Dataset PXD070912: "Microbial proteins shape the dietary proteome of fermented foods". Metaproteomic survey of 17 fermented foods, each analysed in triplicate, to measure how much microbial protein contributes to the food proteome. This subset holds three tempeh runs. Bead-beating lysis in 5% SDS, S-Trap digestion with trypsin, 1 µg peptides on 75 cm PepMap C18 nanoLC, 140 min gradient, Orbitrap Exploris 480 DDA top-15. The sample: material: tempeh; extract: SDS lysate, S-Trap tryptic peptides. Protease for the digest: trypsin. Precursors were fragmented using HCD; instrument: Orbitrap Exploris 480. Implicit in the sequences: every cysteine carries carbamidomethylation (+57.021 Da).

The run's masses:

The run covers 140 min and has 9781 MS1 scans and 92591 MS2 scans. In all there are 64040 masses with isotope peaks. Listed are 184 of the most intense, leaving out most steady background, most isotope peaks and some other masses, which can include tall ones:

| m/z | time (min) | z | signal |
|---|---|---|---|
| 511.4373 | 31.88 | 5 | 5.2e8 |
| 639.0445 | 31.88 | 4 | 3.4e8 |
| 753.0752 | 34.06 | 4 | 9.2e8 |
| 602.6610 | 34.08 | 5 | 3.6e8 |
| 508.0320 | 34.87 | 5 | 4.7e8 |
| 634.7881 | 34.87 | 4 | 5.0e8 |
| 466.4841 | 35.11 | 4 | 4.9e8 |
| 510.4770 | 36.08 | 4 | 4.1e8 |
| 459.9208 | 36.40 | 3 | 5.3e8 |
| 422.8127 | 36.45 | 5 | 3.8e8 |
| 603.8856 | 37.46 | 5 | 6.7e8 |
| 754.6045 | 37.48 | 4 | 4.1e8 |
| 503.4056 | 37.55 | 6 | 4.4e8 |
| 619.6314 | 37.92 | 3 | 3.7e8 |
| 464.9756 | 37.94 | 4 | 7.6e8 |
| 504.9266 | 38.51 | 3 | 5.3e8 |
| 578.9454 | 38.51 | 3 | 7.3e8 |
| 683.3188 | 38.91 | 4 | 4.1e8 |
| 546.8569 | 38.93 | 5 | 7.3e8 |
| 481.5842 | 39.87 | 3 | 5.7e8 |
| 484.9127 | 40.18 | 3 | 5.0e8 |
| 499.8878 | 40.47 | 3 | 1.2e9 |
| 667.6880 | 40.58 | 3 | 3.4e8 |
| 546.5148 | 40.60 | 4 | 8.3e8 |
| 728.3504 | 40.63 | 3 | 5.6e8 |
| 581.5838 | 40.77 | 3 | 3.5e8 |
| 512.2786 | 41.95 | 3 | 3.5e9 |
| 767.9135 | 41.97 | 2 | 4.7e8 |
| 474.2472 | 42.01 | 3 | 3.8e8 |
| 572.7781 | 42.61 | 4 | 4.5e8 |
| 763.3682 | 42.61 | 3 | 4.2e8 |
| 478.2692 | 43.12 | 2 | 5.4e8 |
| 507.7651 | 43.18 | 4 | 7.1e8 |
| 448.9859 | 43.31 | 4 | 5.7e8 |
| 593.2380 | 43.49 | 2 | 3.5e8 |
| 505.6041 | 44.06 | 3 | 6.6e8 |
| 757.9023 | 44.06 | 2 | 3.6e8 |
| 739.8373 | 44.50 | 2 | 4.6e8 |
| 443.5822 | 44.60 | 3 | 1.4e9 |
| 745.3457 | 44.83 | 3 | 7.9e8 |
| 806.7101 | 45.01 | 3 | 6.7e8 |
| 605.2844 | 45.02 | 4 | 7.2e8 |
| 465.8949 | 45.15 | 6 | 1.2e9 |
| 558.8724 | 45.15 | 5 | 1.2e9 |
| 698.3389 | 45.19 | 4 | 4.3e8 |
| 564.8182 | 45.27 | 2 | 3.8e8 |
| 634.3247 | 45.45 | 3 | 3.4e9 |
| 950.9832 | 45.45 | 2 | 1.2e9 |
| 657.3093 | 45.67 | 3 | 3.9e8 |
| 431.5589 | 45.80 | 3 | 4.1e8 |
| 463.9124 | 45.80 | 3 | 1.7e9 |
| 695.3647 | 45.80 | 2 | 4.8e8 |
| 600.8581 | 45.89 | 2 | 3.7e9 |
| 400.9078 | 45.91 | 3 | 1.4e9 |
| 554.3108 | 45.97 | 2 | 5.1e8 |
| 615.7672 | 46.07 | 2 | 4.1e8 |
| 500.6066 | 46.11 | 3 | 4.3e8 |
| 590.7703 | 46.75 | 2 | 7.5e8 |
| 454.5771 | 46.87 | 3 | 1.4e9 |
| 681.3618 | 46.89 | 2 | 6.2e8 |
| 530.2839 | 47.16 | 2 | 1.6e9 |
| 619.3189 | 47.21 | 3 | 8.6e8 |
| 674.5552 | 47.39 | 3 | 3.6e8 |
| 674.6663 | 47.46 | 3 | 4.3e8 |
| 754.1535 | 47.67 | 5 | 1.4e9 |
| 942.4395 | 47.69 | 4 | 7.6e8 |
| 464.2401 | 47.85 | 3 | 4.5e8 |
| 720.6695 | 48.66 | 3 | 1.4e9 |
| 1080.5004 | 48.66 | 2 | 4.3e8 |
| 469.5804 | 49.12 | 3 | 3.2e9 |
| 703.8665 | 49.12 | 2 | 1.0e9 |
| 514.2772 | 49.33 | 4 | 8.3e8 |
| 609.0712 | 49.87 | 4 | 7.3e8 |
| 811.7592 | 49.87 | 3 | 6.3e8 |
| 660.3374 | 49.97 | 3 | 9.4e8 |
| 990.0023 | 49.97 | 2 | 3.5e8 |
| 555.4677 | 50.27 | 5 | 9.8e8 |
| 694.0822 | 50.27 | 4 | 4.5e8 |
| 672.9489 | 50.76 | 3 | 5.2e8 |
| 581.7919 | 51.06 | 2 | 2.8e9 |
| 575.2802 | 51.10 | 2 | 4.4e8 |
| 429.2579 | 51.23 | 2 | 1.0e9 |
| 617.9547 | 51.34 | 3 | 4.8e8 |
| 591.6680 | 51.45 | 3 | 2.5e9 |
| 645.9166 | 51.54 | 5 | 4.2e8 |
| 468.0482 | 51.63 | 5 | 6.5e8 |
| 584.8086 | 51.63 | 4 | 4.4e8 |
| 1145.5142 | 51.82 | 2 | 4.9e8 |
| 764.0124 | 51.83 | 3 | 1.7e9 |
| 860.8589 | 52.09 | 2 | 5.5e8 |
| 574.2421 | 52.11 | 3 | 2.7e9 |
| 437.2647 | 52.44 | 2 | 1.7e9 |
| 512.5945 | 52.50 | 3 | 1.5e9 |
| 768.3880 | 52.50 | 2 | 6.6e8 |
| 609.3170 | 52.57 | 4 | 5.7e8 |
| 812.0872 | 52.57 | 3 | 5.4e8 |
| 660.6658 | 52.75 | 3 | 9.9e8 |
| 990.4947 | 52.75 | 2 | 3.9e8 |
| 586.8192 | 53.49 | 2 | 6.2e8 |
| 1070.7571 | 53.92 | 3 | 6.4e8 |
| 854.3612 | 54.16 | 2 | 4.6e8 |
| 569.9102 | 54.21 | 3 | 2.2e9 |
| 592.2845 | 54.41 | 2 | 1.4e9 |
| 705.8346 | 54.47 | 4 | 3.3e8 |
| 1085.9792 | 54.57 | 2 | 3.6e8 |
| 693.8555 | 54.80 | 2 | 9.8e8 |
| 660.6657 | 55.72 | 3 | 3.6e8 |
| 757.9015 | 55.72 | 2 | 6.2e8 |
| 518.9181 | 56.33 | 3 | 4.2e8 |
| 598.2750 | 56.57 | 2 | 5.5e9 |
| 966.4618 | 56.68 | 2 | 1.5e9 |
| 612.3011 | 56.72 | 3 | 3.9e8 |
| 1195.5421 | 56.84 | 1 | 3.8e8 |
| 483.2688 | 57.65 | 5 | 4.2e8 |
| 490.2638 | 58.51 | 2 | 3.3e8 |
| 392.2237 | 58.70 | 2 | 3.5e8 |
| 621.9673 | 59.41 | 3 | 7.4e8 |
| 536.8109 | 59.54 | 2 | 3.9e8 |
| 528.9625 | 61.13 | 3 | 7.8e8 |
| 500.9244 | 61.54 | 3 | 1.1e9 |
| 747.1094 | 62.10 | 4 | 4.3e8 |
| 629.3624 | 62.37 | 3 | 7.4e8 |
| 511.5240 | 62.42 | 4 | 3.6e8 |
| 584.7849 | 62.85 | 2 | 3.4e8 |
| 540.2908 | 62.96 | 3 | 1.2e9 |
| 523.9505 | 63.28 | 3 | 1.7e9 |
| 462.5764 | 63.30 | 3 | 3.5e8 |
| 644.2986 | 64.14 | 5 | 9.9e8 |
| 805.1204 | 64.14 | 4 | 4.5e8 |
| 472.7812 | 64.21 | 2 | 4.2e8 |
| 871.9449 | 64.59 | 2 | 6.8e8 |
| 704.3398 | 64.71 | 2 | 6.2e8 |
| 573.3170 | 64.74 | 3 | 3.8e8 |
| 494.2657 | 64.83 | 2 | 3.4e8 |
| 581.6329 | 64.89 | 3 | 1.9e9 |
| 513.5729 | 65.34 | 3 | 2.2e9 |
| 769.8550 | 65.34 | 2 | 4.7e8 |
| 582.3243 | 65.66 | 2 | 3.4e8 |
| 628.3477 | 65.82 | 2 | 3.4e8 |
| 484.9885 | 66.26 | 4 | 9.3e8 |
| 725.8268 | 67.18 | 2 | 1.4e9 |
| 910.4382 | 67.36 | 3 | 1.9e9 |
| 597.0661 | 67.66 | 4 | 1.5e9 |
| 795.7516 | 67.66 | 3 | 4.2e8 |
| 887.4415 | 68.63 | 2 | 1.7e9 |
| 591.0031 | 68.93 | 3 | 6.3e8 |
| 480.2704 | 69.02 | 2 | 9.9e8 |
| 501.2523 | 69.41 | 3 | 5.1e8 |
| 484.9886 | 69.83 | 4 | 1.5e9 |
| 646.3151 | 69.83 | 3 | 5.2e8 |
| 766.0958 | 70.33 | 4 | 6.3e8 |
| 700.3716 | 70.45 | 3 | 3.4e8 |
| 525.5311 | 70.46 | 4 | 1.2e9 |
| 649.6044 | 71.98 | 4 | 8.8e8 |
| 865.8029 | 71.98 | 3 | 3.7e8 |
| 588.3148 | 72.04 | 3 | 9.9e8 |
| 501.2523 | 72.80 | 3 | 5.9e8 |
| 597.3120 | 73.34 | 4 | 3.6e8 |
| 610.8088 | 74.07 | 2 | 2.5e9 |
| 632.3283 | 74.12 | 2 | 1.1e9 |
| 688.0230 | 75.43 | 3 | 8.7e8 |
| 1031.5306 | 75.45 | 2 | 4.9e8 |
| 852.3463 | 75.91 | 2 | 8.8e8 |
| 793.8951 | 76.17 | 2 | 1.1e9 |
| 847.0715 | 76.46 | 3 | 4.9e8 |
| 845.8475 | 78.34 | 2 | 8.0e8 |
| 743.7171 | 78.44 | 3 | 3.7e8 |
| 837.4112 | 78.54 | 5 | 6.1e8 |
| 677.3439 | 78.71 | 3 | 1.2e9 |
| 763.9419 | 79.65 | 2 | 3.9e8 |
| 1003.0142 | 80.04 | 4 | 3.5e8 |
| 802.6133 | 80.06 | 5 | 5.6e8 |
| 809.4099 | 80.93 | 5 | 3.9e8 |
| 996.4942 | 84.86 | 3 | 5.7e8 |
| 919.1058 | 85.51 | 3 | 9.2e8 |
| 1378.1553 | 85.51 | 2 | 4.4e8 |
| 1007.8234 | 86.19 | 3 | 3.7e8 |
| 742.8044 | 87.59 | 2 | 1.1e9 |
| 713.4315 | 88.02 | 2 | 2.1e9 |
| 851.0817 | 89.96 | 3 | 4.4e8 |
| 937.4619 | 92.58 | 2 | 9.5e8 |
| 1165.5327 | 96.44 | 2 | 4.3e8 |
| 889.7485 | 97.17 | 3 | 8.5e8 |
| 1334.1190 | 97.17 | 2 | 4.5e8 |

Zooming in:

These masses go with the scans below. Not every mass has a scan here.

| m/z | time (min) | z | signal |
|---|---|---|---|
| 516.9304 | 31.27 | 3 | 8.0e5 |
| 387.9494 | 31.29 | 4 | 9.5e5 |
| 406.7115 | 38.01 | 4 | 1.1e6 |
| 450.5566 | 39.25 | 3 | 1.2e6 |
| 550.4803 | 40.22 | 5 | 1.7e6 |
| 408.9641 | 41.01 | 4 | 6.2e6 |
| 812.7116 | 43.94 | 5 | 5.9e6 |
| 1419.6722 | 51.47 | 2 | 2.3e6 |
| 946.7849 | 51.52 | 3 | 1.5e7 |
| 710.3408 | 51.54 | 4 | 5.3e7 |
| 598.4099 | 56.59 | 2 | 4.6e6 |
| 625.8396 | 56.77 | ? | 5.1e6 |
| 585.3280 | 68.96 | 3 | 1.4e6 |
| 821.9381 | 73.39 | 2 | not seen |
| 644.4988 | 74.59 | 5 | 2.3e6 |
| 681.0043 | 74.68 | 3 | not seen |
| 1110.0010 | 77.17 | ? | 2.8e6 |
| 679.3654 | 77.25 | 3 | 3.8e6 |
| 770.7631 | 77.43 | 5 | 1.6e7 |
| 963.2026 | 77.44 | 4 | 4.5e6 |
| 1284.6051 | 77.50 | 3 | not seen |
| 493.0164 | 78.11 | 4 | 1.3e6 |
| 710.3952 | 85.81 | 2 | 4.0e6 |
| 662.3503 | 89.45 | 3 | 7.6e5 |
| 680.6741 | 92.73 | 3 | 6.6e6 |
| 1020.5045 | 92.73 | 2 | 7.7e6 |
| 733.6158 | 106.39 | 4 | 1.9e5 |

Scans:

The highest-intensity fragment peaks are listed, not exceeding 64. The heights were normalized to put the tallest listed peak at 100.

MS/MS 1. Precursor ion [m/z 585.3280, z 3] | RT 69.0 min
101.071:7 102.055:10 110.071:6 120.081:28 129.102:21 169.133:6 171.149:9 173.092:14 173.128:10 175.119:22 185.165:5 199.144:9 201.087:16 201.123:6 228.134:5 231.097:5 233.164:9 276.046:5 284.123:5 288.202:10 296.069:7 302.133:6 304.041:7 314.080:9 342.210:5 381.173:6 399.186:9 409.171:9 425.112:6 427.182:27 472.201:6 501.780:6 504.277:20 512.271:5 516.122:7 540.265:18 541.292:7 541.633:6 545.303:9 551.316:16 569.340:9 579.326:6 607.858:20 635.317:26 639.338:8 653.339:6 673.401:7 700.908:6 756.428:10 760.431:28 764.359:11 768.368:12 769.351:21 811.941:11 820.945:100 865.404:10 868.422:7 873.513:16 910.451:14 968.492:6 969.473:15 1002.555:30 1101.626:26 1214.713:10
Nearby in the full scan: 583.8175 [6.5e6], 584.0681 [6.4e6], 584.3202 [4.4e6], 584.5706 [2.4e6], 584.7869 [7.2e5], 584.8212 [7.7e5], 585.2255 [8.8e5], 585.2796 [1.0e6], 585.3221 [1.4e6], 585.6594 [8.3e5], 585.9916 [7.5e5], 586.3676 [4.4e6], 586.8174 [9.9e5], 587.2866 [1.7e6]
Identified fragments: 101.07 -> immonium Q; 102.06 -> immonium E; 173.13 -> int. IS-CO; 175.12 -> y1; 201.12 -> int. IS; 288.20 -> y2; 427.18 -> int. Q(-nh3)ESV; 501.78 -> y8++; 512.27 -> a5; 540.27 -> b5; 545.30 -> y4; 551.32 -> y9++; 579.33 -> parent-H2O+++; 607.86 -> y10++; 673.40 -> y5; 700.91 -> y12++; 756.43 -> y13-H2O++; 760.43 -> y6; 811.94 -> y14-H2O++; 820.95 -> y14++; 873.51 -> y7; 1002.56 -> y8; 1101.63 -> y9; 1214.71 -> y10
Ranking:
- LQ(-nh3)ESVIVEISKEQIR - moderate, 70%

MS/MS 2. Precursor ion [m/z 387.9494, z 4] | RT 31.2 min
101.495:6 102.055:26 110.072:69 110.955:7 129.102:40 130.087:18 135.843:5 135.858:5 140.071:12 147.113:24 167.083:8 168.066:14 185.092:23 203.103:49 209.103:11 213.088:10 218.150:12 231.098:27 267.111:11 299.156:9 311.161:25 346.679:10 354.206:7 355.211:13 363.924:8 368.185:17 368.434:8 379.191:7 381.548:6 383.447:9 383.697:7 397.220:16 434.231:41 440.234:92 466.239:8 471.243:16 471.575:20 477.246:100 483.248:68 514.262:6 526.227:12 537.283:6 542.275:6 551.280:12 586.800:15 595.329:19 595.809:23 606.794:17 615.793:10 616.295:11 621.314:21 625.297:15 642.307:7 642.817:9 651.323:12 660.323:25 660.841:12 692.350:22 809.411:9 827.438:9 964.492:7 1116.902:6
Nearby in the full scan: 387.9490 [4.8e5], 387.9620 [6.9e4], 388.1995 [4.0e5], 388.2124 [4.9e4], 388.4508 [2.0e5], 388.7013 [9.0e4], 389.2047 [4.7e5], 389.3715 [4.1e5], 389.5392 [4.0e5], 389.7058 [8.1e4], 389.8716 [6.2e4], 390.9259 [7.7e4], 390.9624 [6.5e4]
Identified fragments: 102.06 -> immonium E; 110.07 -> immonium H; 129.10 -> y1-H2O; 130.09 -> y1-NH3; 147.11 -> y1; 203.10 -> a2; 209.10 -> int. AH; 213.09 -> b2-H2O; 218.15 -> y2; 231.10 -> b2; 267.11 -> int. HE; 311.16 -> y5++; 346.68 -> y6++; 354.21 -> y9+++; 355.21 -> y3; 383.45 -> parent-H2O++++; 383.70 -> parent-NH3++++; 397.22 -> y10+++; 440.23 -> y11+++; 466.24 -> y4-H2O; 483.25 -> y12+++; 514.26 -> int. EERV; 595.33 -> y10++; 621.31 -> y5; 692.35 -> y6
Ranking:
- TEEERVIAHEHAK - very strong, 99%

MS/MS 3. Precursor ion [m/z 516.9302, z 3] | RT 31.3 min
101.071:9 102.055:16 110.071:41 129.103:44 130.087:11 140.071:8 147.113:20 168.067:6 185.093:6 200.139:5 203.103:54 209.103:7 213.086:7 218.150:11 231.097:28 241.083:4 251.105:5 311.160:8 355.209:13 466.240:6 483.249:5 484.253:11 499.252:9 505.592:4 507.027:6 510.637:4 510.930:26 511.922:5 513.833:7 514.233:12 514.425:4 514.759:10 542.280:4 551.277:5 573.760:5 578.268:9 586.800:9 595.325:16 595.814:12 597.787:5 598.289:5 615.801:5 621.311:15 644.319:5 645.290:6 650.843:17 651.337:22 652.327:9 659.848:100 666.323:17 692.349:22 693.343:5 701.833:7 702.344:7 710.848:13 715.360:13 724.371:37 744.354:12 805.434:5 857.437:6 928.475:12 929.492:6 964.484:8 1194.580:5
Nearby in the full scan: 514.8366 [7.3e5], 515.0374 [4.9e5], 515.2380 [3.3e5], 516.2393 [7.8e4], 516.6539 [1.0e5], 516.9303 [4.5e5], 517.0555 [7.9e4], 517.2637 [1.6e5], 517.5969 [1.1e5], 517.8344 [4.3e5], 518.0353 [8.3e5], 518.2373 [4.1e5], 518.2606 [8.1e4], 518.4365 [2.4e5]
Same neutral mass as scan 2, in a different charge state and at about the same time. Recurring here: that scan's y1, y2, y3, y5, y5++, y6, y10++ and y12+++.
Identified fragments: 102.06 -> immonium E; 110.07 -> immonium H; 129.10 -> y1-H2O; 130.09 -> y1-NH3; 147.11 -> y1; 200.14 -> y2-H2O; 203.10 -> a2; 209.10 -> int. AH; 213.09 -> b2-H2O; 218.15 -> y2; 231.10 -> b2; 311.16 -> y5++; 355.21 -> y3; 466.24 -> y4-H2O; 483.25 -> y12+++; 484.25 -> y4; 510.93 -> parent-H2O+++; 595.33 -> y10++; 597.79 -> b10++; 598.29 -> b10++ isotope; 621.31 -> y5; 645.29 -> b5; 650.84 -> y11-H2O++; 651.34 -> y11-NH3++; 659.85 -> y11++; 666.32 -> b11++; 692.35 -> y6; 701.83 -> b12++; 715.36 -> y12-H2O++; 724.37 -> y12++; 744.35 -> b6; 805.43 -> y7; 857.44 -> b7; 928.48 -> b8; 1194.58 -> b10
Ranking:
- TEEERVIAHEHAK - very strong, 99%

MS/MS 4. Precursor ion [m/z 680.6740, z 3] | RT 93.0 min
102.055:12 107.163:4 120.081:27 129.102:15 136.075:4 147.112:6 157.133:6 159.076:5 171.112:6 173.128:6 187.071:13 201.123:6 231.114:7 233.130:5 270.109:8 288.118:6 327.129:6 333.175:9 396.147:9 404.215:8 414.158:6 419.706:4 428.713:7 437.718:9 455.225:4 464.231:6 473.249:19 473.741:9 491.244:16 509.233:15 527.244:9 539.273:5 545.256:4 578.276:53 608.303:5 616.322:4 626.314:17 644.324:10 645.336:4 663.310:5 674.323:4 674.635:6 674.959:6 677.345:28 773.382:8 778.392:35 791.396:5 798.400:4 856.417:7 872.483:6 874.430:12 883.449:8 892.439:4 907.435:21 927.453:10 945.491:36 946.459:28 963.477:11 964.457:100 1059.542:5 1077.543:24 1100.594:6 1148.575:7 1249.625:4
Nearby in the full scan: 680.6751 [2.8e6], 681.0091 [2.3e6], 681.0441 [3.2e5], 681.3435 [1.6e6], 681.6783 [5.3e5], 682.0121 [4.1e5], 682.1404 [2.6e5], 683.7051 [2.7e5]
Identified fragments: 102.06 -> a1; 120.08 -> immonium F; 129.10 -> y1-H2O; 147.11 -> y1; 159.08 -> a2; 171.11 -> int. IG; 173.13 -> int. SI-CO; 187.07 -> b2; 201.12 -> int. SI; 270.11 -> b3-H2O; 288.12 -> b3; 327.13 -> b4-H2O; 333.18 -> y3; 404.22 -> y4; 414.16 -> b5-H2O; 491.24 -> y5; 527.24 -> b6-H2O; 539.27 -> y11++; 545.26 -> b6; 578.28 -> y6; 626.31 -> b7-H2O; 644.32 -> b7; 677.35 -> y7; 773.38 -> b8-H2O; 778.39 -> y8; 791.40 -> b8; 874.43 -> b9-H2O; 892.44 -> b9; 907.44 -> y9; 963.48 -> b10; 964.46 -> y10; 1077.54 -> y11; 1148.58 -> y12; 1249.63 -> y13
Ranking:
- EGTGSIVFTAIGETVSSAGEK - very strong, 99%

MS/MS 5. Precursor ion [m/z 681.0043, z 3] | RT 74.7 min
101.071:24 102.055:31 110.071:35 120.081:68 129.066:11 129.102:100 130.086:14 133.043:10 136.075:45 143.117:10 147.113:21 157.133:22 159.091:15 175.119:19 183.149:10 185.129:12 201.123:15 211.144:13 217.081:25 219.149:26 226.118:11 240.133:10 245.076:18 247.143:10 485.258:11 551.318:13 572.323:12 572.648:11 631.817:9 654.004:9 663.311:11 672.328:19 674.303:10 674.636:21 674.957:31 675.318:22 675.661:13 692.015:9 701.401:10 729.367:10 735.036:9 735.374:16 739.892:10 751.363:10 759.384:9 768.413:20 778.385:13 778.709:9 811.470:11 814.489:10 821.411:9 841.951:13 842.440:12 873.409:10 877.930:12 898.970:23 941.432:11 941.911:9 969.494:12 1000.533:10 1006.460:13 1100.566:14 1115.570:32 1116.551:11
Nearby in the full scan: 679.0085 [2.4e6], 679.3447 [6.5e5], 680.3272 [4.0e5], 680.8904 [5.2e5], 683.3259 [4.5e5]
Identified fragments: 102.06 -> immonium E; 110.07 -> immonium H; 120.08 -> immonium F; 129.10 -> y1-H2O; 130.09 -> y1-NH3; 136.08 -> immonium Y; 147.11 -> y1; 217.08 -> a2; 245.08 -> b2; 551.32 -> y5; 768.41 -> y14++; 811.47 -> y7; 841.95 -> y15++; 898.97 -> y16++; 1100.57 -> y10
Ranking:
- DENFGHLKSSDFLAYGIK - strong, 90%

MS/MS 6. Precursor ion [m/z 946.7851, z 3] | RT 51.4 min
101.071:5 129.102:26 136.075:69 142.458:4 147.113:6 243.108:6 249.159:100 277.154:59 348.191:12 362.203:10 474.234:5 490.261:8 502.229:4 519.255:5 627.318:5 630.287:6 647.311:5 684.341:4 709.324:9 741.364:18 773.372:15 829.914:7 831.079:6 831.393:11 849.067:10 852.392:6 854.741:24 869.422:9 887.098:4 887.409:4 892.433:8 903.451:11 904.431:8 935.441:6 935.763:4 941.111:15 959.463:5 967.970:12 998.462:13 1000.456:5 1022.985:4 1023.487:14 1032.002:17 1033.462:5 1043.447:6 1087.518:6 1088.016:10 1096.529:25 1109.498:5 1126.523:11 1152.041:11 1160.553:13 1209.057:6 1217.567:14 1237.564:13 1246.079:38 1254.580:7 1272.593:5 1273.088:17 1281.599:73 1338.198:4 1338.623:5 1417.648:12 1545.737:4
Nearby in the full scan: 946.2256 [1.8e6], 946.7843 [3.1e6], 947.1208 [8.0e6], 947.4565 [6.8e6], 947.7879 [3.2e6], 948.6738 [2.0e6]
Identified fragments: 101.07 -> immonium Q; 129.10 -> y1-H2O; 136.08 -> immonium Y; 147.11 -> y1; 243.11 -> int. NQ; 249.16 -> a2; 277.15 -> b2; 348.19 -> b3; 362.20 -> y3; 490.26 -> y4; 502.23 -> b5-NH3; 519.26 -> b5; 627.32 -> y5; 630.29 -> b6-NH3; 647.31 -> b6; 684.34 -> y6; 709.32 -> y12++; 741.36 -> y7; 773.37 -> y13++; 829.91 -> y14++; 852.39 -> y8-NH3; 854.74 -> y22+++; 869.42 -> y8; 892.43 -> y23+++; 903.45 -> y15++; 941.11 -> parent-NH3+++; 959.46 -> y16-NH3++; 967.97 -> y16++; 998.46 -> y9; 1022.99 -> y17-H2O++; 1023.49 -> y17-NH3++; 1032.00 -> y17++; 1033.46 -> b9; 1087.52 -> y18-H2O++; 1088.02 -> y18-NH3++; 1096.53 -> y18++; 1109.50 -> y10-NH3; 1126.52 -> y10; 1152.04 -> y19-NH3++; 1160.55 -> y19++; 1209.06 -> y20-NH3++; 1217.57 -> y20++; 1237.56 -> y11-NH3; 1246.08 -> y21++; 1254.58 -> y11; 1272.59 -> y22-H2O++; 1273.09 -> y22-NH3++; 1281.60 -> y22++; 1417.65 -> y12; 1545.74 -> y13
Ranking:
- YLAGNQEQEFLKYQQEQGGHQSQK - very strong, 99%

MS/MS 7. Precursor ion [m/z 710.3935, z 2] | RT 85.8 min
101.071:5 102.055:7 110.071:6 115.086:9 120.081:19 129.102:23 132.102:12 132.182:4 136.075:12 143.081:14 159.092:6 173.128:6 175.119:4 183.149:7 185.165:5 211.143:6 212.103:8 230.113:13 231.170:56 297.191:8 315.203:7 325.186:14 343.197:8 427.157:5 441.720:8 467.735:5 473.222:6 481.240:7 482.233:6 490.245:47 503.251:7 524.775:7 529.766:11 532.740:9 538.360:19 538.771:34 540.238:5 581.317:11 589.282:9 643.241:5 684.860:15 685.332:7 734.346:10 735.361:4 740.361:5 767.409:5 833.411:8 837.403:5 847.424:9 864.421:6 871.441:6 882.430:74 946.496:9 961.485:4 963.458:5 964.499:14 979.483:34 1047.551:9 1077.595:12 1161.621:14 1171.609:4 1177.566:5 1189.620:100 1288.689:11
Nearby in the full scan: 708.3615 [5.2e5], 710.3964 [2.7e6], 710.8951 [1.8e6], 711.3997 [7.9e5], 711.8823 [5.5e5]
Identified fragments: 110.07 -> immonium H; 115.09 -> a2; 132.10 -> y1; 143.08 -> b2; 183.15 -> int. PI-CO; 211.14 -> int. PI; 212.10 -> b3-H2O; 230.11 -> b3; 231.17 -> y2; 315.20 -> a4; 325.19 -> b4-H2O; 343.20 -> b4; 427.16 -> int. SSHD; 441.72 -> b9++; 481.24 -> b10-H2O++; 490.25 -> b10++; 529.77 -> b11-H2O++; 538.36 -> y5; 538.77 -> b11++; 767.41 -> b8; 864.42 -> b9-H2O; 882.43 -> b9; 946.50 -> y9-H2O; 979.48 -> b10; 1077.60 -> y10; 1161.62 -> a12; 1171.61 -> b12-H2O; 1189.62 -> b12; 1288.69 -> b13
Ranking:
- AASILSSHDPPIVL - very strong, 99%

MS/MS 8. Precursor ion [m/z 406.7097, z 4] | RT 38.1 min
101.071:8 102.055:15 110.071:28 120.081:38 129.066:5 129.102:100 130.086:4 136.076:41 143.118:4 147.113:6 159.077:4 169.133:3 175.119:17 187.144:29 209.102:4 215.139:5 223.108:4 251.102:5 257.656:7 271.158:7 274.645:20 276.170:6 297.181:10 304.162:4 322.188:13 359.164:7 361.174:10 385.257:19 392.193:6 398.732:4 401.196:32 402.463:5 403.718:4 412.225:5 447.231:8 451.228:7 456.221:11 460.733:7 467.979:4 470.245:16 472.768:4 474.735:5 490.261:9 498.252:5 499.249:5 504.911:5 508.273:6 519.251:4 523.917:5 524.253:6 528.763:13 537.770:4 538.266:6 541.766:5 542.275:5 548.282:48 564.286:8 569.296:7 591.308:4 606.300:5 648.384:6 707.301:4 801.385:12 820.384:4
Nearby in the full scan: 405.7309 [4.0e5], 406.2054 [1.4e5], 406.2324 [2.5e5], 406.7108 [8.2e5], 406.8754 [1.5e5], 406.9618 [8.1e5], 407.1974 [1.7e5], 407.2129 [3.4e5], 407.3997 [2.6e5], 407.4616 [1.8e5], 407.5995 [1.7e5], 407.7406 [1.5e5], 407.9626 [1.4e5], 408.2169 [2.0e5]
Identified fragments: 102.06 -> immonium E; 136.08 -> immonium Y; 175.12 -> y1; 276.17 -> y2; 401.20 -> b7-H2O++; 402.46 -> parent-NH3++++; 447.23 -> y4; 460.73 -> b8++; 548.28 -> b5; 801.39 -> b7-H2O
Ranking:
- YAAEIRDTTRNGTR - strong, 90%

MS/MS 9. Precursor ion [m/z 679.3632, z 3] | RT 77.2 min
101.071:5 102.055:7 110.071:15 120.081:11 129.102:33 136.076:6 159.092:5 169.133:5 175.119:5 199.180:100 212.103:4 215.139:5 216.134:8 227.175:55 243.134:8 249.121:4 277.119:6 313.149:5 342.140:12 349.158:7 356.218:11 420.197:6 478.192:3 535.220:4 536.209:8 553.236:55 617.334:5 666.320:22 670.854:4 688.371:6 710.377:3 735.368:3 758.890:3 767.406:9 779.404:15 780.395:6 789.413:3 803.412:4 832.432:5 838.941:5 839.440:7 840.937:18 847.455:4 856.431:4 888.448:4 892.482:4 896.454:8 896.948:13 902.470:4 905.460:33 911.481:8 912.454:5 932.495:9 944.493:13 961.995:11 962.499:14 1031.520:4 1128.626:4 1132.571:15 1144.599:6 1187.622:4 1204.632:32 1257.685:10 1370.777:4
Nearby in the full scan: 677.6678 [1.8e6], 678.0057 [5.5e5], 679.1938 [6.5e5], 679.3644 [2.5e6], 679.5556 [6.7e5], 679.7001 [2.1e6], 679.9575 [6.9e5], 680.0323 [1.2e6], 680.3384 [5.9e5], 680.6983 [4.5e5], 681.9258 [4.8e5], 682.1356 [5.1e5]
Identified fragments: 102.06 -> immonium E; 110.07 -> immonium H; 120.08 -> immonium F; 199.18 -> a2; 212.10 -> int. PN; 215.14 -> int. TL; 216.13 -> int. SK; 227.18 -> b2; 243.13 -> int. LE; 277.12 -> y5++; 313.15 -> int. PNT; 342.14 -> y3; 356.22 -> b3; 420.20 -> int. PNHA; 478.19 -> int. EFNS; 535.22 -> y5-H2O; 536.21 -> y5-NH3; 553.24 -> y5; 617.33 -> b5; 666.32 -> y6; 710.38 -> y13++; 758.89 -> y14-NH3++; 767.41 -> y14++; 779.40 -> y7; 832.43 -> y15-NH3++; 840.94 -> y15++; 892.48 -> y8; 896.45 -> y16-H2O++; 896.95 -> y16-NH3++; 905.46 -> y16++; 962.00 -> y17++; 962.50 -> y17++ isotope; 1144.60 -> b10; 1204.63 -> y11; 1257.69 -> b11; 1370.78 -> b12
Ranking:
- ILEFNSKPNTLLLPNHAD - very strong, 99%

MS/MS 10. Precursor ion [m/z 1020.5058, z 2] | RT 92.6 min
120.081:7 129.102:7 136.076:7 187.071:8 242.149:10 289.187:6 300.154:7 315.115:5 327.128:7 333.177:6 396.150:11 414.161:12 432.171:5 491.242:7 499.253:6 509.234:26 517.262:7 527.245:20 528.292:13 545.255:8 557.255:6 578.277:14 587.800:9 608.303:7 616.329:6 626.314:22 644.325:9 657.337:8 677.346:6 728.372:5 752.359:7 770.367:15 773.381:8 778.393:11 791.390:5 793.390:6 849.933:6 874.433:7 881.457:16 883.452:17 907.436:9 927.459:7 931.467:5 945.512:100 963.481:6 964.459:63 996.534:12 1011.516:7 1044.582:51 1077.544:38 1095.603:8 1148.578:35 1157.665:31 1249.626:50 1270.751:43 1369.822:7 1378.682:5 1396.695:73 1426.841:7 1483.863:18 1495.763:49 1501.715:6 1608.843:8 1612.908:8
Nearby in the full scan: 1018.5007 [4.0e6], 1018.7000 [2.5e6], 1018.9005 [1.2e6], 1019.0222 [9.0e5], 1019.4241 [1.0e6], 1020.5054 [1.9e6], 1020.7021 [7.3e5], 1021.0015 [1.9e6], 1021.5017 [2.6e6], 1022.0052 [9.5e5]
The same neutral mass as scan 4, at another charge and at about the same time. The peaks in common include scan 4's y6, y7, y8, y9, y10, y11, y12 and y13.
Identified fragments: 120.08 -> immonium F; 129.10 -> y1-H2O; 187.07 -> b2; 242.15 -> int. AIG; 300.15 -> int. IGE; 327.13 -> b4-H2O; 333.18 -> y3; 414.16 -> b5-H2O; 432.17 -> b5; 491.24 -> y5; 517.26 -> a6; 527.25 -> b6-H2O; 545.26 -> b6; 578.28 -> y6; 616.33 -> a7; 626.31 -> b7-H2O; 644.33 -> b7; 677.35 -> y7; 773.38 -> b8-H2O; 778.39 -> y8; 791.39 -> b8; 874.43 -> b9-H2O; 907.44 -> y9; 963.48 -> b10; 964.46 -> y10; 1077.54 -> y11; 1148.58 -> y12; 1249.63 -> y13; 1378.68 -> y14-H2O; 1396.70 -> y14; 1495.76 -> y15; 1608.84 -> y16
Ranking:
- EGTGSIVFTAIGETVSSAGEK - very strong, 99%

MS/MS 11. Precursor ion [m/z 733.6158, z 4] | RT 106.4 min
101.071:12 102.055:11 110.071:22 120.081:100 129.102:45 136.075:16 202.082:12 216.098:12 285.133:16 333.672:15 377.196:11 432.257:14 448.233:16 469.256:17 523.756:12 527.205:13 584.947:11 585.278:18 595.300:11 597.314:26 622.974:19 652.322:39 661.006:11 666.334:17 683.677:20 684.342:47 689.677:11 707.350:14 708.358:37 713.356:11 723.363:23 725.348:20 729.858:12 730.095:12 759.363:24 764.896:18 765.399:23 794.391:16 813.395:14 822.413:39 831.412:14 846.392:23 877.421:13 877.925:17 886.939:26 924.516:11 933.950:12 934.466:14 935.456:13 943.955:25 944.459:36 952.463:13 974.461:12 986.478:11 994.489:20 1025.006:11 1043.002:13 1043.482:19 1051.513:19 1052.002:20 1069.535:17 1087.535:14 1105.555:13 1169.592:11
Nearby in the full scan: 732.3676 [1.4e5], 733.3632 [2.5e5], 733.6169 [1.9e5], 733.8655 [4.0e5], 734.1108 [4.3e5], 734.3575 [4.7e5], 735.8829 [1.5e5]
Identified fragments: none made
Ranking: no peptide assigned
Some peaks fit a peptide that may have been co-isolated: HFLAQSFNTNEDIAEKLQSPDDERK/4 at m/z 733.86, with 285.13 -> b2; 432.26 -> y3; 469.26 -> b4; 597.31 -> b5; 684.34 -> b6; 759.36 -> y6; 831.41 -> b7; 846.39 -> y7; 1087.54 -> y9

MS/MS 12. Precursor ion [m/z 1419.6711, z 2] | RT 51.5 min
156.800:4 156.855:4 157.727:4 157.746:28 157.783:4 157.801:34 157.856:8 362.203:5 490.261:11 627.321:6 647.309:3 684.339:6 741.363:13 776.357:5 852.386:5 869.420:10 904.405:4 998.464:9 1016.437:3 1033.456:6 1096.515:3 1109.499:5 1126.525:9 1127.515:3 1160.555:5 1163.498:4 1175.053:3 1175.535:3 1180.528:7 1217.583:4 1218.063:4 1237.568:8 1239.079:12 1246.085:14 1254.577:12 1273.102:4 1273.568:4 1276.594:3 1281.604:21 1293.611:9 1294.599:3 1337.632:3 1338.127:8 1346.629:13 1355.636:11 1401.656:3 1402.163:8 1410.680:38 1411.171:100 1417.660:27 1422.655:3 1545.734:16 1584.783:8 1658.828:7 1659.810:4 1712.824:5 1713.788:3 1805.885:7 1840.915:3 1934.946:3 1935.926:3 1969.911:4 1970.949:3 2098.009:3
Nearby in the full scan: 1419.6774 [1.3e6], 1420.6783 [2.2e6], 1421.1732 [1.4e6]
Same neutral mass as scan 6, at another charge and at about the same time. Shared peaks include that scan's y11, y12, y13, y18++, y19++, y20++, y21++ and y22++.
Identified fragments: 362.20 -> y3; 490.26 -> y4; 627.32 -> y5; 647.31 -> b6; 684.34 -> y6; 741.36 -> y7; 776.36 -> b7; 852.39 -> y8-NH3; 869.42 -> y8; 904.41 -> b8; 998.46 -> y9; 1016.44 -> b9-NH3; 1033.46 -> b9; 1096.52 -> y18++; 1109.50 -> y10-NH3; 1126.53 -> y10; 1160.56 -> y19++; 1163.50 -> b10-NH3; 1175.05 -> b20++; 1180.53 -> b10; 1217.58 -> y20++; 1237.57 -> y11-NH3; 1239.08 -> b21++; 1246.09 -> y21++; 1254.58 -> y11; 1273.10 -> y22-NH3++; 1273.57 -> b22-H2O++; 1276.59 -> b11-NH3; 1281.60 -> y22++; 1293.61 -> b11; 1337.63 -> b23-H2O++; 1338.13 -> y23++; 1346.63 -> b23++; 1410.68 -> parent-H2O++; 1411.17 -> parent-NH3++; 1417.66 -> y12; 1545.73 -> y13; 1584.78 -> b13; 1658.83 -> y14; 1712.82 -> b14; 1805.89 -> y15; 1840.92 -> b15; 1934.95 -> y16; 1969.91 -> b16; 2098.01 -> b17
Ranking:
- YLAGNQEQEFLKYQQEQGGHQSQK - very strong, 99%

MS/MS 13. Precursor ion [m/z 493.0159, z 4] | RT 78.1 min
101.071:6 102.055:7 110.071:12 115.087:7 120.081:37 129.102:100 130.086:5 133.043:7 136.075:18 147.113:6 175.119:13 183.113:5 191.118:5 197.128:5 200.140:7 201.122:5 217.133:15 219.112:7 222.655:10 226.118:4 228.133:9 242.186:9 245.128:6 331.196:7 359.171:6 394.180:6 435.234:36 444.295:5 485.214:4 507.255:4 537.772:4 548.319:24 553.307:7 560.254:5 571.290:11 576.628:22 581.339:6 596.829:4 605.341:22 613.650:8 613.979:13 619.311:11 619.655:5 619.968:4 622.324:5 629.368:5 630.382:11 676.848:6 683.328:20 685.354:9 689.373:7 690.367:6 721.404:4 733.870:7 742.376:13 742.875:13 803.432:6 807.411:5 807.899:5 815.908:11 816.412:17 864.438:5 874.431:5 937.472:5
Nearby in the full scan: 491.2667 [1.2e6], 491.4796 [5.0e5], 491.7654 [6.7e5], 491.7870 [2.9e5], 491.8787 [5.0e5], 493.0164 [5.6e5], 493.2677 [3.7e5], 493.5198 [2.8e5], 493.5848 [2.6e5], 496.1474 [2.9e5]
Identified fragments: 120.08 -> immonium F; 133.04 -> immonium C(cam); 136.08 -> immonium Y; 175.12 -> y1; 222.66 -> y3++; 242.19 -> b2; 359.17 -> int. PFN; 435.23 -> y6++; 548.32 -> y8++; 576.63 -> y13+++; 596.83 -> y9-NH3++; 605.34 -> y9++; 676.85 -> y10-NH3++; 685.35 -> y10++; 689.37 -> y5-NH3; 733.87 -> y11-NH3++; 742.38 -> y11++; 742.88 -> y11++ isotope; 815.91 -> y12++; 816.41 -> y12++ isotope; 864.44 -> y13++; 874.43 -> b7
Ranking:
- LKPFNCNLLYFDRLR - very strong, 99%

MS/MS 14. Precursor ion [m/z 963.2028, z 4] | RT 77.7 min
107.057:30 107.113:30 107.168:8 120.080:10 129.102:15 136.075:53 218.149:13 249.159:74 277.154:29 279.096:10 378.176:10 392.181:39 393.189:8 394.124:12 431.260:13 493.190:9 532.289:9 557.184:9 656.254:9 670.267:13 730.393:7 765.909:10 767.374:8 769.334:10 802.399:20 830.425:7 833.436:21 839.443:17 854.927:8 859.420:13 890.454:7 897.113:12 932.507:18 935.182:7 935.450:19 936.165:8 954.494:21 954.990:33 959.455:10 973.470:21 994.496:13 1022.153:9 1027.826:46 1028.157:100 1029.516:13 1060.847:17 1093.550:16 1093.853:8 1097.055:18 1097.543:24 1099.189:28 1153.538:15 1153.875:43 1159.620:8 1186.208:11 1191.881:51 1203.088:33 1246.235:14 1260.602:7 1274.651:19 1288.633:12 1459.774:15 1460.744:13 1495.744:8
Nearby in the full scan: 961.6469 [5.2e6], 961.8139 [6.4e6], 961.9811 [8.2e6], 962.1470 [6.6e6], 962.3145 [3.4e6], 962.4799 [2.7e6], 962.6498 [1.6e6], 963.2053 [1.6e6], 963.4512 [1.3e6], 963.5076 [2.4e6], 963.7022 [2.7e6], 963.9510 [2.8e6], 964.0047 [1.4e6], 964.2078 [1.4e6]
Identified fragments: 120.08 -> immonium F; 136.08 -> immonium Y; 249.16 -> a2; 277.15 -> b2; 279.10 -> int. YD; 392.18 -> b3; 394.12 -> int. DYD; 493.19 -> int. DYDV; 532.29 -> y4; 557.18 -> int. YDYD; 670.27 -> b5; 769.33 -> b6; 802.40 -> y22+++; 859.42 -> y24+++; 897.11 -> y25+++; 935.45 -> y26+++; 973.47 -> y27+++; 1027.83 -> y28+++; 1028.16 -> y28+++ isotope; 1060.85 -> y29+++; 1097.06 -> y20++; 1099.19 -> y30+++; 1153.54 -> y31+++; 1153.88 -> y31+++ isotope; 1191.88 -> y32+++; 1203.09 -> y22++; 1246.24 -> y33+++; 1288.63 -> y24++
Ranking:
- IYDYDVYNDLGNPDHGENFARPILGGSSTHPYPR - strong, 90%
Probable co-eluting peptide: FTFAGKDNIVSSLDNVAK/2 at m/z 963.51, with 218.15 -> y2; 431.26 -> y4; 767.37 -> b7; 833.44 -> y8; 932.51 -> y9; 994.50 -> b9; 1274.65 -> y12; 1459.77 -> y14; 1495.74 -> b14

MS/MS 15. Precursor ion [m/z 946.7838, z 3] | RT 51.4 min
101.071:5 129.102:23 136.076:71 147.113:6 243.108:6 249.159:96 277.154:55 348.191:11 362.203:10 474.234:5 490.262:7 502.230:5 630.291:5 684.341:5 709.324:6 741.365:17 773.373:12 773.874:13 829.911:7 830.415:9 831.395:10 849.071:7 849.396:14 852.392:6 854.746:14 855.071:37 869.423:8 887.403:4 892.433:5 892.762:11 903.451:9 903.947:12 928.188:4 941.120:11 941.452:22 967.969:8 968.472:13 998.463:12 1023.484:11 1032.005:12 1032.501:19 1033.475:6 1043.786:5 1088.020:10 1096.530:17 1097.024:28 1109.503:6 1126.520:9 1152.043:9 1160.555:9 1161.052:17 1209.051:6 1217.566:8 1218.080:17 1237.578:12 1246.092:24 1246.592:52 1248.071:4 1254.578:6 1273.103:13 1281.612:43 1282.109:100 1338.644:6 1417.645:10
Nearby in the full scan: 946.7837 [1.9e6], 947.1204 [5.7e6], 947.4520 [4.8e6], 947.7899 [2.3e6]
Same neutral mass as scan 12, at another charge and at about the same time. The peaks in common include that scan's y10, y11, y12, y18++, y19++, y20++, y21++ and y22++.
Identified fragments: 101.07 -> immonium Q; 129.10 -> y1-H2O; 136.08 -> immonium Y; 147.11 -> y1; 243.11 -> int. NQ; 249.16 -> a2; 277.15 -> b2; 348.19 -> b3; 362.20 -> y3; 490.26 -> y4; 502.23 -> b5-NH3; 630.29 -> b6-NH3; 684.34 -> y6; 709.32 -> y12++; 741.37 -> y7; 773.37 -> y13++; 773.87 -> y13++ isotope; 829.91 -> y14++; 830.42 -> y14++ isotope; 852.39 -> y8-NH3; 869.42 -> y8; 892.43 -> y23+++; 892.76 -> y23+++ isotope; 903.45 -> y15++; 903.95 -> y15++ isotope; 941.12 -> parent-NH3+++; 941.45 -> parent-NH3+++ isotope; 967.97 -> y16++; 968.47 -> y16++ isotope; 998.46 -> y9; 1023.48 -> y17-NH3++; 1032.01 -> y17++; 1032.50 -> y17++ isotope; 1088.02 -> y18-NH3++; 1096.53 -> y18++; 1097.02 -> y18++ isotope; 1109.50 -> y10-NH3; 1126.52 -> y10; 1152.04 -> y19-NH3++; 1160.56 -> y19++; 1161.05 -> y19++ isotope; 1209.05 -> y20-NH3++; 1217.57 -> y20++; 1246.09 -> y21++; 1246.59 -> y21++ isotope; 1254.58 -> y11; 1273.10 -> y22-NH3++; 1281.61 -> y22++; 1282.11 -> y22++ isotope; 1417.65 -> y12
Ranking:
- YLAGNQEQEFLKYQQEQGGHQSQK - very strong, 99%

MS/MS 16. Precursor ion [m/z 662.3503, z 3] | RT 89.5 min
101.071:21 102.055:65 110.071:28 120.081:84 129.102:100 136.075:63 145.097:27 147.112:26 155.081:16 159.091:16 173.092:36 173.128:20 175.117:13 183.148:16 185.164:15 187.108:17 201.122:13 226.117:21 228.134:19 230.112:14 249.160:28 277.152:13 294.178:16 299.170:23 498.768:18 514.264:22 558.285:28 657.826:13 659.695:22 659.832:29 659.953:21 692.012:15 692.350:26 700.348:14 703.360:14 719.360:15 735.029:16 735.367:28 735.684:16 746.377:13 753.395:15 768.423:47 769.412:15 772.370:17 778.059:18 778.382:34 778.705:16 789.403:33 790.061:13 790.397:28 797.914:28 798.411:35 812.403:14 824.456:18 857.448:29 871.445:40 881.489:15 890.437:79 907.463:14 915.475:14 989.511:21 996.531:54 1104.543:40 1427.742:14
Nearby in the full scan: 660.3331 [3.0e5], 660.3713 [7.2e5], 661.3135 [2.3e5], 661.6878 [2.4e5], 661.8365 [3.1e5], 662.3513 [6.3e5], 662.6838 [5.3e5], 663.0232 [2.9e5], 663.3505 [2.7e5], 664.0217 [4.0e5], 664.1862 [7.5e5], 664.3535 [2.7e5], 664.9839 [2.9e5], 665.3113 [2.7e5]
Identified fragments: 101.07 -> immonium Q; 120.08 -> immonium F; 129.10 -> y1-H2O; 136.08 -> immonium Y; 145.10 -> a2; 147.11 -> y1; 155.08 -> b2-H2O; 173.09 -> b2; 173.13 -> int. VT-CO; 201.12 -> int. VT; 226.12 -> b3-H2O; 230.11 -> int. TQ; 277.15 -> y2-NH3; 294.18 -> y2; 498.77 -> b10++; 514.26 -> y4; 558.29 -> b6; 768.42 -> b8; 772.37 -> y6-NH3; 789.40 -> y6; 871.45 -> y15++; 890.44 -> y7; 989.51 -> y8; 996.53 -> b10; 1104.54 -> y9; 1427.74 -> y12
Ranking:
- ATADKAPLLDVTQFGYFK - very strong, 99%

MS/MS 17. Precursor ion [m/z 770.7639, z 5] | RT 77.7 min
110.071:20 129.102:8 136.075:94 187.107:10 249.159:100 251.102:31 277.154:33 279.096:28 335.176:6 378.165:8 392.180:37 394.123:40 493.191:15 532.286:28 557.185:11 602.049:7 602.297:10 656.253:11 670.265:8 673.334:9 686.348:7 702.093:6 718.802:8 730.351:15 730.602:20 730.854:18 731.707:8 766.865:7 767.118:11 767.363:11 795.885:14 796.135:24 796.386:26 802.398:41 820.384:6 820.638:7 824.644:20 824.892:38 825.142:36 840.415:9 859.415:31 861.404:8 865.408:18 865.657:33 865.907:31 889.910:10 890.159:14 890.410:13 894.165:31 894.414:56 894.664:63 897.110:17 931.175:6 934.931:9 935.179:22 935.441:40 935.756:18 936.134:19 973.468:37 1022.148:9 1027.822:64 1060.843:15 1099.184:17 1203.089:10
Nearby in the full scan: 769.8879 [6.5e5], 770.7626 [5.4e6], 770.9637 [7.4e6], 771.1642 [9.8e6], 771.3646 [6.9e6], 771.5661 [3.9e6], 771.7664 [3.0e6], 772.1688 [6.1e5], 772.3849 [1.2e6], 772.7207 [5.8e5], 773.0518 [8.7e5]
The same neutral mass as scan 14, at another charge and at about the same time. Recurring here: that scan's y22++, y22+++, y24+++, y25+++, y27+++, y28+++, y29+++ and y30+++.
Identified fragments: 110.07 -> immonium H; 136.08 -> immonium Y; 249.16 -> a2; 251.10 -> int. YD-CO; 277.15 -> b2; 279.10 -> int. YD; 335.18 -> y5++; 378.17 -> int. YDV; 392.18 -> b3; 394.12 -> int. DYD; 493.19 -> int. DYDV; 532.29 -> y4; 557.19 -> int. YDYD; 670.27 -> b5; 731.71 -> y20+++; 767.36 -> parent-NH3^5; 802.40 -> y22+++; 840.42 -> y23+++; 859.42 -> y24+++; 897.11 -> y25+++; 973.47 -> y27+++; 1027.82 -> y28+++; 1060.84 -> y29+++; 1099.18 -> y30+++; 1203.09 -> y22++
Ranking:
- IYDYDVYNDLGNPDHGENFARPILGGSSTHPYPR - strong, 90%

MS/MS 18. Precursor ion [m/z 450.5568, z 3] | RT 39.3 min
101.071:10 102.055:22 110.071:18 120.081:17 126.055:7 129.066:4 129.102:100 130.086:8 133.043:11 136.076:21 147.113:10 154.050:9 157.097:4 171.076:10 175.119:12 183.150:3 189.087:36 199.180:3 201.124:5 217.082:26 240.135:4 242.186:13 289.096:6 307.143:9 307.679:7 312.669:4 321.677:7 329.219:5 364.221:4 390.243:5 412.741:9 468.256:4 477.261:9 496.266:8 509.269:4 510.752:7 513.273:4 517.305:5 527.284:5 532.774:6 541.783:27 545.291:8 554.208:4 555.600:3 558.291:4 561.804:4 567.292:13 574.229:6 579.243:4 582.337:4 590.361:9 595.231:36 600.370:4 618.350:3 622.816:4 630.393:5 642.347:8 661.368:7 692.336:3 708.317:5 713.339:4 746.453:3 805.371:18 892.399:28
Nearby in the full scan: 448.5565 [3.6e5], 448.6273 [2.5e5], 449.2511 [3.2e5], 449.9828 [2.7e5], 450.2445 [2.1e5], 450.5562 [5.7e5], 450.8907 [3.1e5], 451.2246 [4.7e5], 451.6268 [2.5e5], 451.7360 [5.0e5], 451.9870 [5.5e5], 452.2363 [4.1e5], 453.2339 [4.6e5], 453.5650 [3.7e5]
Identified fragments: 101.07 -> immonium Q; 102.06 -> immonium E; 129.10 -> y1-H2O; 130.09 -> y1-NH3; 133.04 -> immonium C(cam); 147.11 -> y1; 189.09 -> a2; 217.08 -> b2; 307.14 -> y2; 312.67 -> b6-H2O++; 321.68 -> b6++; 329.22 -> int. LKS; 510.75 -> y8++; 527.28 -> b5-H2O; 545.29 -> b5; 558.29 -> y9-H2O++; 567.29 -> y9++; 595.23 -> y4; 622.82 -> y10-H2O++; 642.35 -> b6; 708.32 -> y5; 805.37 -> y6; 892.40 -> y7
Ranking:
- SELKSPICQCK - very strong, 99%

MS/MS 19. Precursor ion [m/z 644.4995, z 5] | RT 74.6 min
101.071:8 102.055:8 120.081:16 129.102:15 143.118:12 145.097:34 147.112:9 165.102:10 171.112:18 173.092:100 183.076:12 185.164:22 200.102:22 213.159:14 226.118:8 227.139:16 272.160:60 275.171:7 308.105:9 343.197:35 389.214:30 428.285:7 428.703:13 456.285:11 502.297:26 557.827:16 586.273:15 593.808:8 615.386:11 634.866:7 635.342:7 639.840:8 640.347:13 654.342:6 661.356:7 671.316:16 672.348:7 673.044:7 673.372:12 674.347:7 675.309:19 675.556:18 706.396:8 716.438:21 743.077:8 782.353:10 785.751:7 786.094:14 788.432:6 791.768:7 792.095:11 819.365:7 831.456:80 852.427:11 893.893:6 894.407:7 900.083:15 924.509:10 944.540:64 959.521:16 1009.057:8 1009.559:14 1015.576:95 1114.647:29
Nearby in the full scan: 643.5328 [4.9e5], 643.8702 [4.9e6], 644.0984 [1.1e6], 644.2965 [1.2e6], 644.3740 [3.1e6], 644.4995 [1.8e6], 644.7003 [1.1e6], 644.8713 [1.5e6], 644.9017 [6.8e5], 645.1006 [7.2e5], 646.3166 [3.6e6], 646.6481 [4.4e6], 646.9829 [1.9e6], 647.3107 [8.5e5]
Identified fragments: none made
Ranking: no reliable match

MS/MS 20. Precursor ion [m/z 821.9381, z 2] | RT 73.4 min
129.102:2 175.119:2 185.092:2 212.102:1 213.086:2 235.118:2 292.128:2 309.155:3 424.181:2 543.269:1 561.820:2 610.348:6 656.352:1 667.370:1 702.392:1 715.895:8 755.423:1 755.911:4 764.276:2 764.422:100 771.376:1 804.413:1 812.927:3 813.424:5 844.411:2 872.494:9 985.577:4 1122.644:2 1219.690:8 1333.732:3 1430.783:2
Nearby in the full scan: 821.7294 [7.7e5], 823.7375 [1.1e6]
Identified fragments: 175.12 -> y1; 185.09 -> a2; 212.10 -> int. PN; 213.09 -> b2; 235.12 -> int. PH; 292.13 -> b3-H2O; 309.16 -> int. PPN; 424.18 -> b4; 543.27 -> int. PPNPH; 561.82 -> y10++; 610.35 -> y11++; 656.35 -> int. PPNPHI; 667.37 -> y12++; 702.39 -> y6; 715.90 -> y13++; 755.42 -> y14-H2O++; 755.91 -> y14-NH3++; 764.42 -> y14++; 771.38 -> b7; 812.93 -> parent-H2O++; 813.42 -> parent-NH3++; 872.49 -> y8; 985.58 -> y9; 1122.64 -> y10; 1219.69 -> y11; 1333.73 -> y12; 1430.78 -> y13
Ranking:
- DPPNPHIGINVNSIR - very strong, 99%

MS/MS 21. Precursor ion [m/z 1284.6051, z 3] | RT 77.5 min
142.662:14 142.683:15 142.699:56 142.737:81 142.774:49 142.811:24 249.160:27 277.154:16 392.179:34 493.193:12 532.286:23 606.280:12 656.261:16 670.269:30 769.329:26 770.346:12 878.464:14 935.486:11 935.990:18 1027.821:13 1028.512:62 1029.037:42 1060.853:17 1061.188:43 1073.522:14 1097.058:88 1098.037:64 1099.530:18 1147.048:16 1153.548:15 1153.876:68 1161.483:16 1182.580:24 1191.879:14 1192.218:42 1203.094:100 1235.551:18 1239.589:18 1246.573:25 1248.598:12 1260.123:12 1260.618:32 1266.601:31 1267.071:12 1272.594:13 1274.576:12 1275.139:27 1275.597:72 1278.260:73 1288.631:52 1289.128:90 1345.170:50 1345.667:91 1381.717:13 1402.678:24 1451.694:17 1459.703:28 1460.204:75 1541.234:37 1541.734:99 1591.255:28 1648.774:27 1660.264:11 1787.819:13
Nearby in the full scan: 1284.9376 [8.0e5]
Identified fragments: 249.16 -> a2; 277.15 -> b2; 392.18 -> b3; 493.19 -> int. DYDV; 532.29 -> y4; 670.27 -> b5; 769.33 -> b6; 878.46 -> y16++; 935.49 -> y17++; 935.99 -> y17++ isotope; 1028.51 -> y19++; 1097.06 -> y20++; 1153.55 -> y31+++; 1153.88 -> y31+++ isotope; 1161.48 -> b9; 1191.88 -> y32+++; 1192.22 -> y32+++ isotope; 1203.09 -> y22++; 1260.12 -> y23++; 1260.62 -> y23++ isotope; 1274.58 -> b10; 1278.26 -> parent-NH3+++; 1288.63 -> y24++; 1289.13 -> y24++ isotope; 1345.17 -> y25++; 1345.67 -> y25++ isotope; 1381.72 -> y13; 1402.68 -> y26++; 1459.70 -> y27++; 1460.20 -> y27++ isotope; 1541.23 -> y28++; 1541.73 -> y28++ isotope; 1591.26 -> b29++
Ranking:
- IYDYDVYNDLGNPDHGENFARPILGGSSTHPYPR isolated at M+2 - moderate, 65%
- IYDYDVYN(deam)DLGNPDHGENFARPILGGSSTHPYPR isolated at M+1 - very weak, 20%
- IYDYDVYNDLGN(deam)PDHGENFARPILGGSSTHPYPR isolated at M+1 - very weak, 10%
Deamidation and a 13C precursor both add about 1 Da.

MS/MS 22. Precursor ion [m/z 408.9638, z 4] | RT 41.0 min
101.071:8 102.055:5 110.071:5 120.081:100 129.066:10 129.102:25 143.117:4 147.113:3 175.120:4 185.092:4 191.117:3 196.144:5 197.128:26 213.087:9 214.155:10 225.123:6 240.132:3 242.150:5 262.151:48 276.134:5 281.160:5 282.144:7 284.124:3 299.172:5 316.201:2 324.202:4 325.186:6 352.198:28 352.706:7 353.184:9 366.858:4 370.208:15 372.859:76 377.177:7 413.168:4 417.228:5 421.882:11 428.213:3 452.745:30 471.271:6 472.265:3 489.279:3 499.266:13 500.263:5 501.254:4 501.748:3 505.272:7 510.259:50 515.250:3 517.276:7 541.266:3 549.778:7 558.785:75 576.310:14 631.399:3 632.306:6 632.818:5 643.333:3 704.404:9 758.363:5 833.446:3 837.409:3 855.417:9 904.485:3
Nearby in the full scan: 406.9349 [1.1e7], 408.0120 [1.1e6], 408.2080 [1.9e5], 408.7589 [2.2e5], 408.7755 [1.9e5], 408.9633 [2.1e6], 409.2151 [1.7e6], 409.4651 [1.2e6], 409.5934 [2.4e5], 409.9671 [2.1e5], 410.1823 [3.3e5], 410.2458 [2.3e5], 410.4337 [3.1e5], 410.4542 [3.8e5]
Identified fragments: 101.07 -> a1; 102.06 -> immonium E; 120.08 -> immonium F; 129.07 -> int. GA; 175.12 -> y1; 185.09 -> int. PD-CO; 213.09 -> int. PD; 214.16 -> a2; 225.12 -> b2-NH3; 242.15 -> b2; 262.15 -> y2; 276.13 -> int. GAF; 281.16 -> b3-H2O; 282.14 -> b3-NH3; 284.12 -> int. PDA; 299.17 -> b3; 352.20 -> b4-H2O; 352.71 -> y6++; 353.18 -> b4-NH3; 370.21 -> b4; 372.86 -> y10+++; 377.18 -> y3; 413.17 -> int. PDAE; 417.23 -> y7++; 421.88 -> y11+++; 452.75 -> y8++; 489.28 -> a5; 499.27 -> b5-H2O; 501.25 -> y9-H2O++; 501.75 -> y9-NH3++; 505.27 -> y4; 510.26 -> y9++; 517.28 -> b5; 549.78 -> y10-H2O++; 558.79 -> y10++; 576.31 -> y5; 704.40 -> y6; 833.45 -> y7; 904.49 -> y8
Ranking:
- QIGAFPDAEKAKDSR - very strong, 99%

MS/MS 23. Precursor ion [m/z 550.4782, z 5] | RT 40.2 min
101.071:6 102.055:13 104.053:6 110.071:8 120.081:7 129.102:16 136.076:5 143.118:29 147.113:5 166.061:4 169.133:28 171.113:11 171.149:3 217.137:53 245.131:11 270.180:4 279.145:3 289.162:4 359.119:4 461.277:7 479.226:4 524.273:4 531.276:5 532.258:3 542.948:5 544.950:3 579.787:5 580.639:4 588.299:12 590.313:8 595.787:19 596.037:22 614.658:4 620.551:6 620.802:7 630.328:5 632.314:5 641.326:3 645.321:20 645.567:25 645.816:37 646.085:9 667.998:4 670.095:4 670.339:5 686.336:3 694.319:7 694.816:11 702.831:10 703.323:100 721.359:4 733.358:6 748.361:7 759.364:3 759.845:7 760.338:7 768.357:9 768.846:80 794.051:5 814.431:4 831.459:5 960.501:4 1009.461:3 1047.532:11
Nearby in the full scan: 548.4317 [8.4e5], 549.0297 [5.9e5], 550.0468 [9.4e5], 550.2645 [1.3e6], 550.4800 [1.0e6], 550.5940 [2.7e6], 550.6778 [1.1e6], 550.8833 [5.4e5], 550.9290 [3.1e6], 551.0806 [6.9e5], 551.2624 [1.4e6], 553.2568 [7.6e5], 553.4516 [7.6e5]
Identified fragments: 102.06 -> immonium E; 110.07 -> immonium H; 143.12 -> a2; 171.11 -> b2; 270.18 -> b3; 289.16 -> y3; 542.95 -> y17+++; 580.64 -> y18+++; 632.31 -> y7; 645.32 -> b13-H2O++; 645.82 -> b13-NH3++; 686.34 -> y21+++; 702.83 -> b15-NH3++; 721.36 -> y15++; 733.36 -> y8; 748.36 -> y23+++; 794.05 -> y24+++; 1009.46 -> b10
Ranking:
- AVVVHADSDDLGKGGHELSKTTGNAGGR - strong, 90%

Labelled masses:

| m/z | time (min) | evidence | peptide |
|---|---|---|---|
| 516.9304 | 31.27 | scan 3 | TEEERVIAHEHAK |
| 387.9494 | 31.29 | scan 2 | TEEERVIAHEHAK |
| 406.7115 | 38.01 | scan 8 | YAAEIRDTTRNGTR |
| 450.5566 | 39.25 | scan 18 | SELKSPICQCK |
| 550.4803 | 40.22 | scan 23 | AVVVHADSDDLGKGGHELSKTTGNAGGR |
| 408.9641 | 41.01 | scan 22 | QIGAFPDAEKAKDSR |
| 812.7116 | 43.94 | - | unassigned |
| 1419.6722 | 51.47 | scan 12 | YLAGNQEQEFLKYQQEQGGHQSQK |
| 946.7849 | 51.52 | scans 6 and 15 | YLAGNQEQEFLKYQQEQGGHQSQK |
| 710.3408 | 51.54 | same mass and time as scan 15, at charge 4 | YLAGNQEQEFLKYQQEQGGHQSQK |
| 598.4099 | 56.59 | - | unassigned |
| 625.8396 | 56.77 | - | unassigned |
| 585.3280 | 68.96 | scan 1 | LQ(-nh3)ESVIVEISKEQIR (uncertain) |
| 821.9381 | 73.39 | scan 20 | DPPNPHIGINVNSIR |
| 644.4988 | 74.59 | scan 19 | unassigned |
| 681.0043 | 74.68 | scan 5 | DENFGHLKSSDFLAYGIK |
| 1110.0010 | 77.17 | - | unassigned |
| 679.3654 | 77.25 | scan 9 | ILEFNSKPNTLLLPNHAD |
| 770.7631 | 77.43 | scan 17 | IYDYDVYNDLGNPDHGENFARPILGGSSTHPYPR |
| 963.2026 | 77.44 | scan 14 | IYDYDVYNDLGNPDHGENFARPILGGSSTHPYPR |
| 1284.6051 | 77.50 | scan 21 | IYDYDVYNDLGNPDHGENFARPILGGSSTHPYPR isolated at M+2 (uncertain) |
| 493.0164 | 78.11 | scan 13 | LKPFNCNLLYFDRLR |
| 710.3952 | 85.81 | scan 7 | AASILSSHDPPIVL |
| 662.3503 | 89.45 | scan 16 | ATADKAPLLDVTQFGYFK |
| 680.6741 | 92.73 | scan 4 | EGTGSIVFTAIGETVSSAGEK |
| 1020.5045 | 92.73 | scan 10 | EGTGSIVFTAIGETVSSAGEK |
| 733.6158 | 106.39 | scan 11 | unassigned |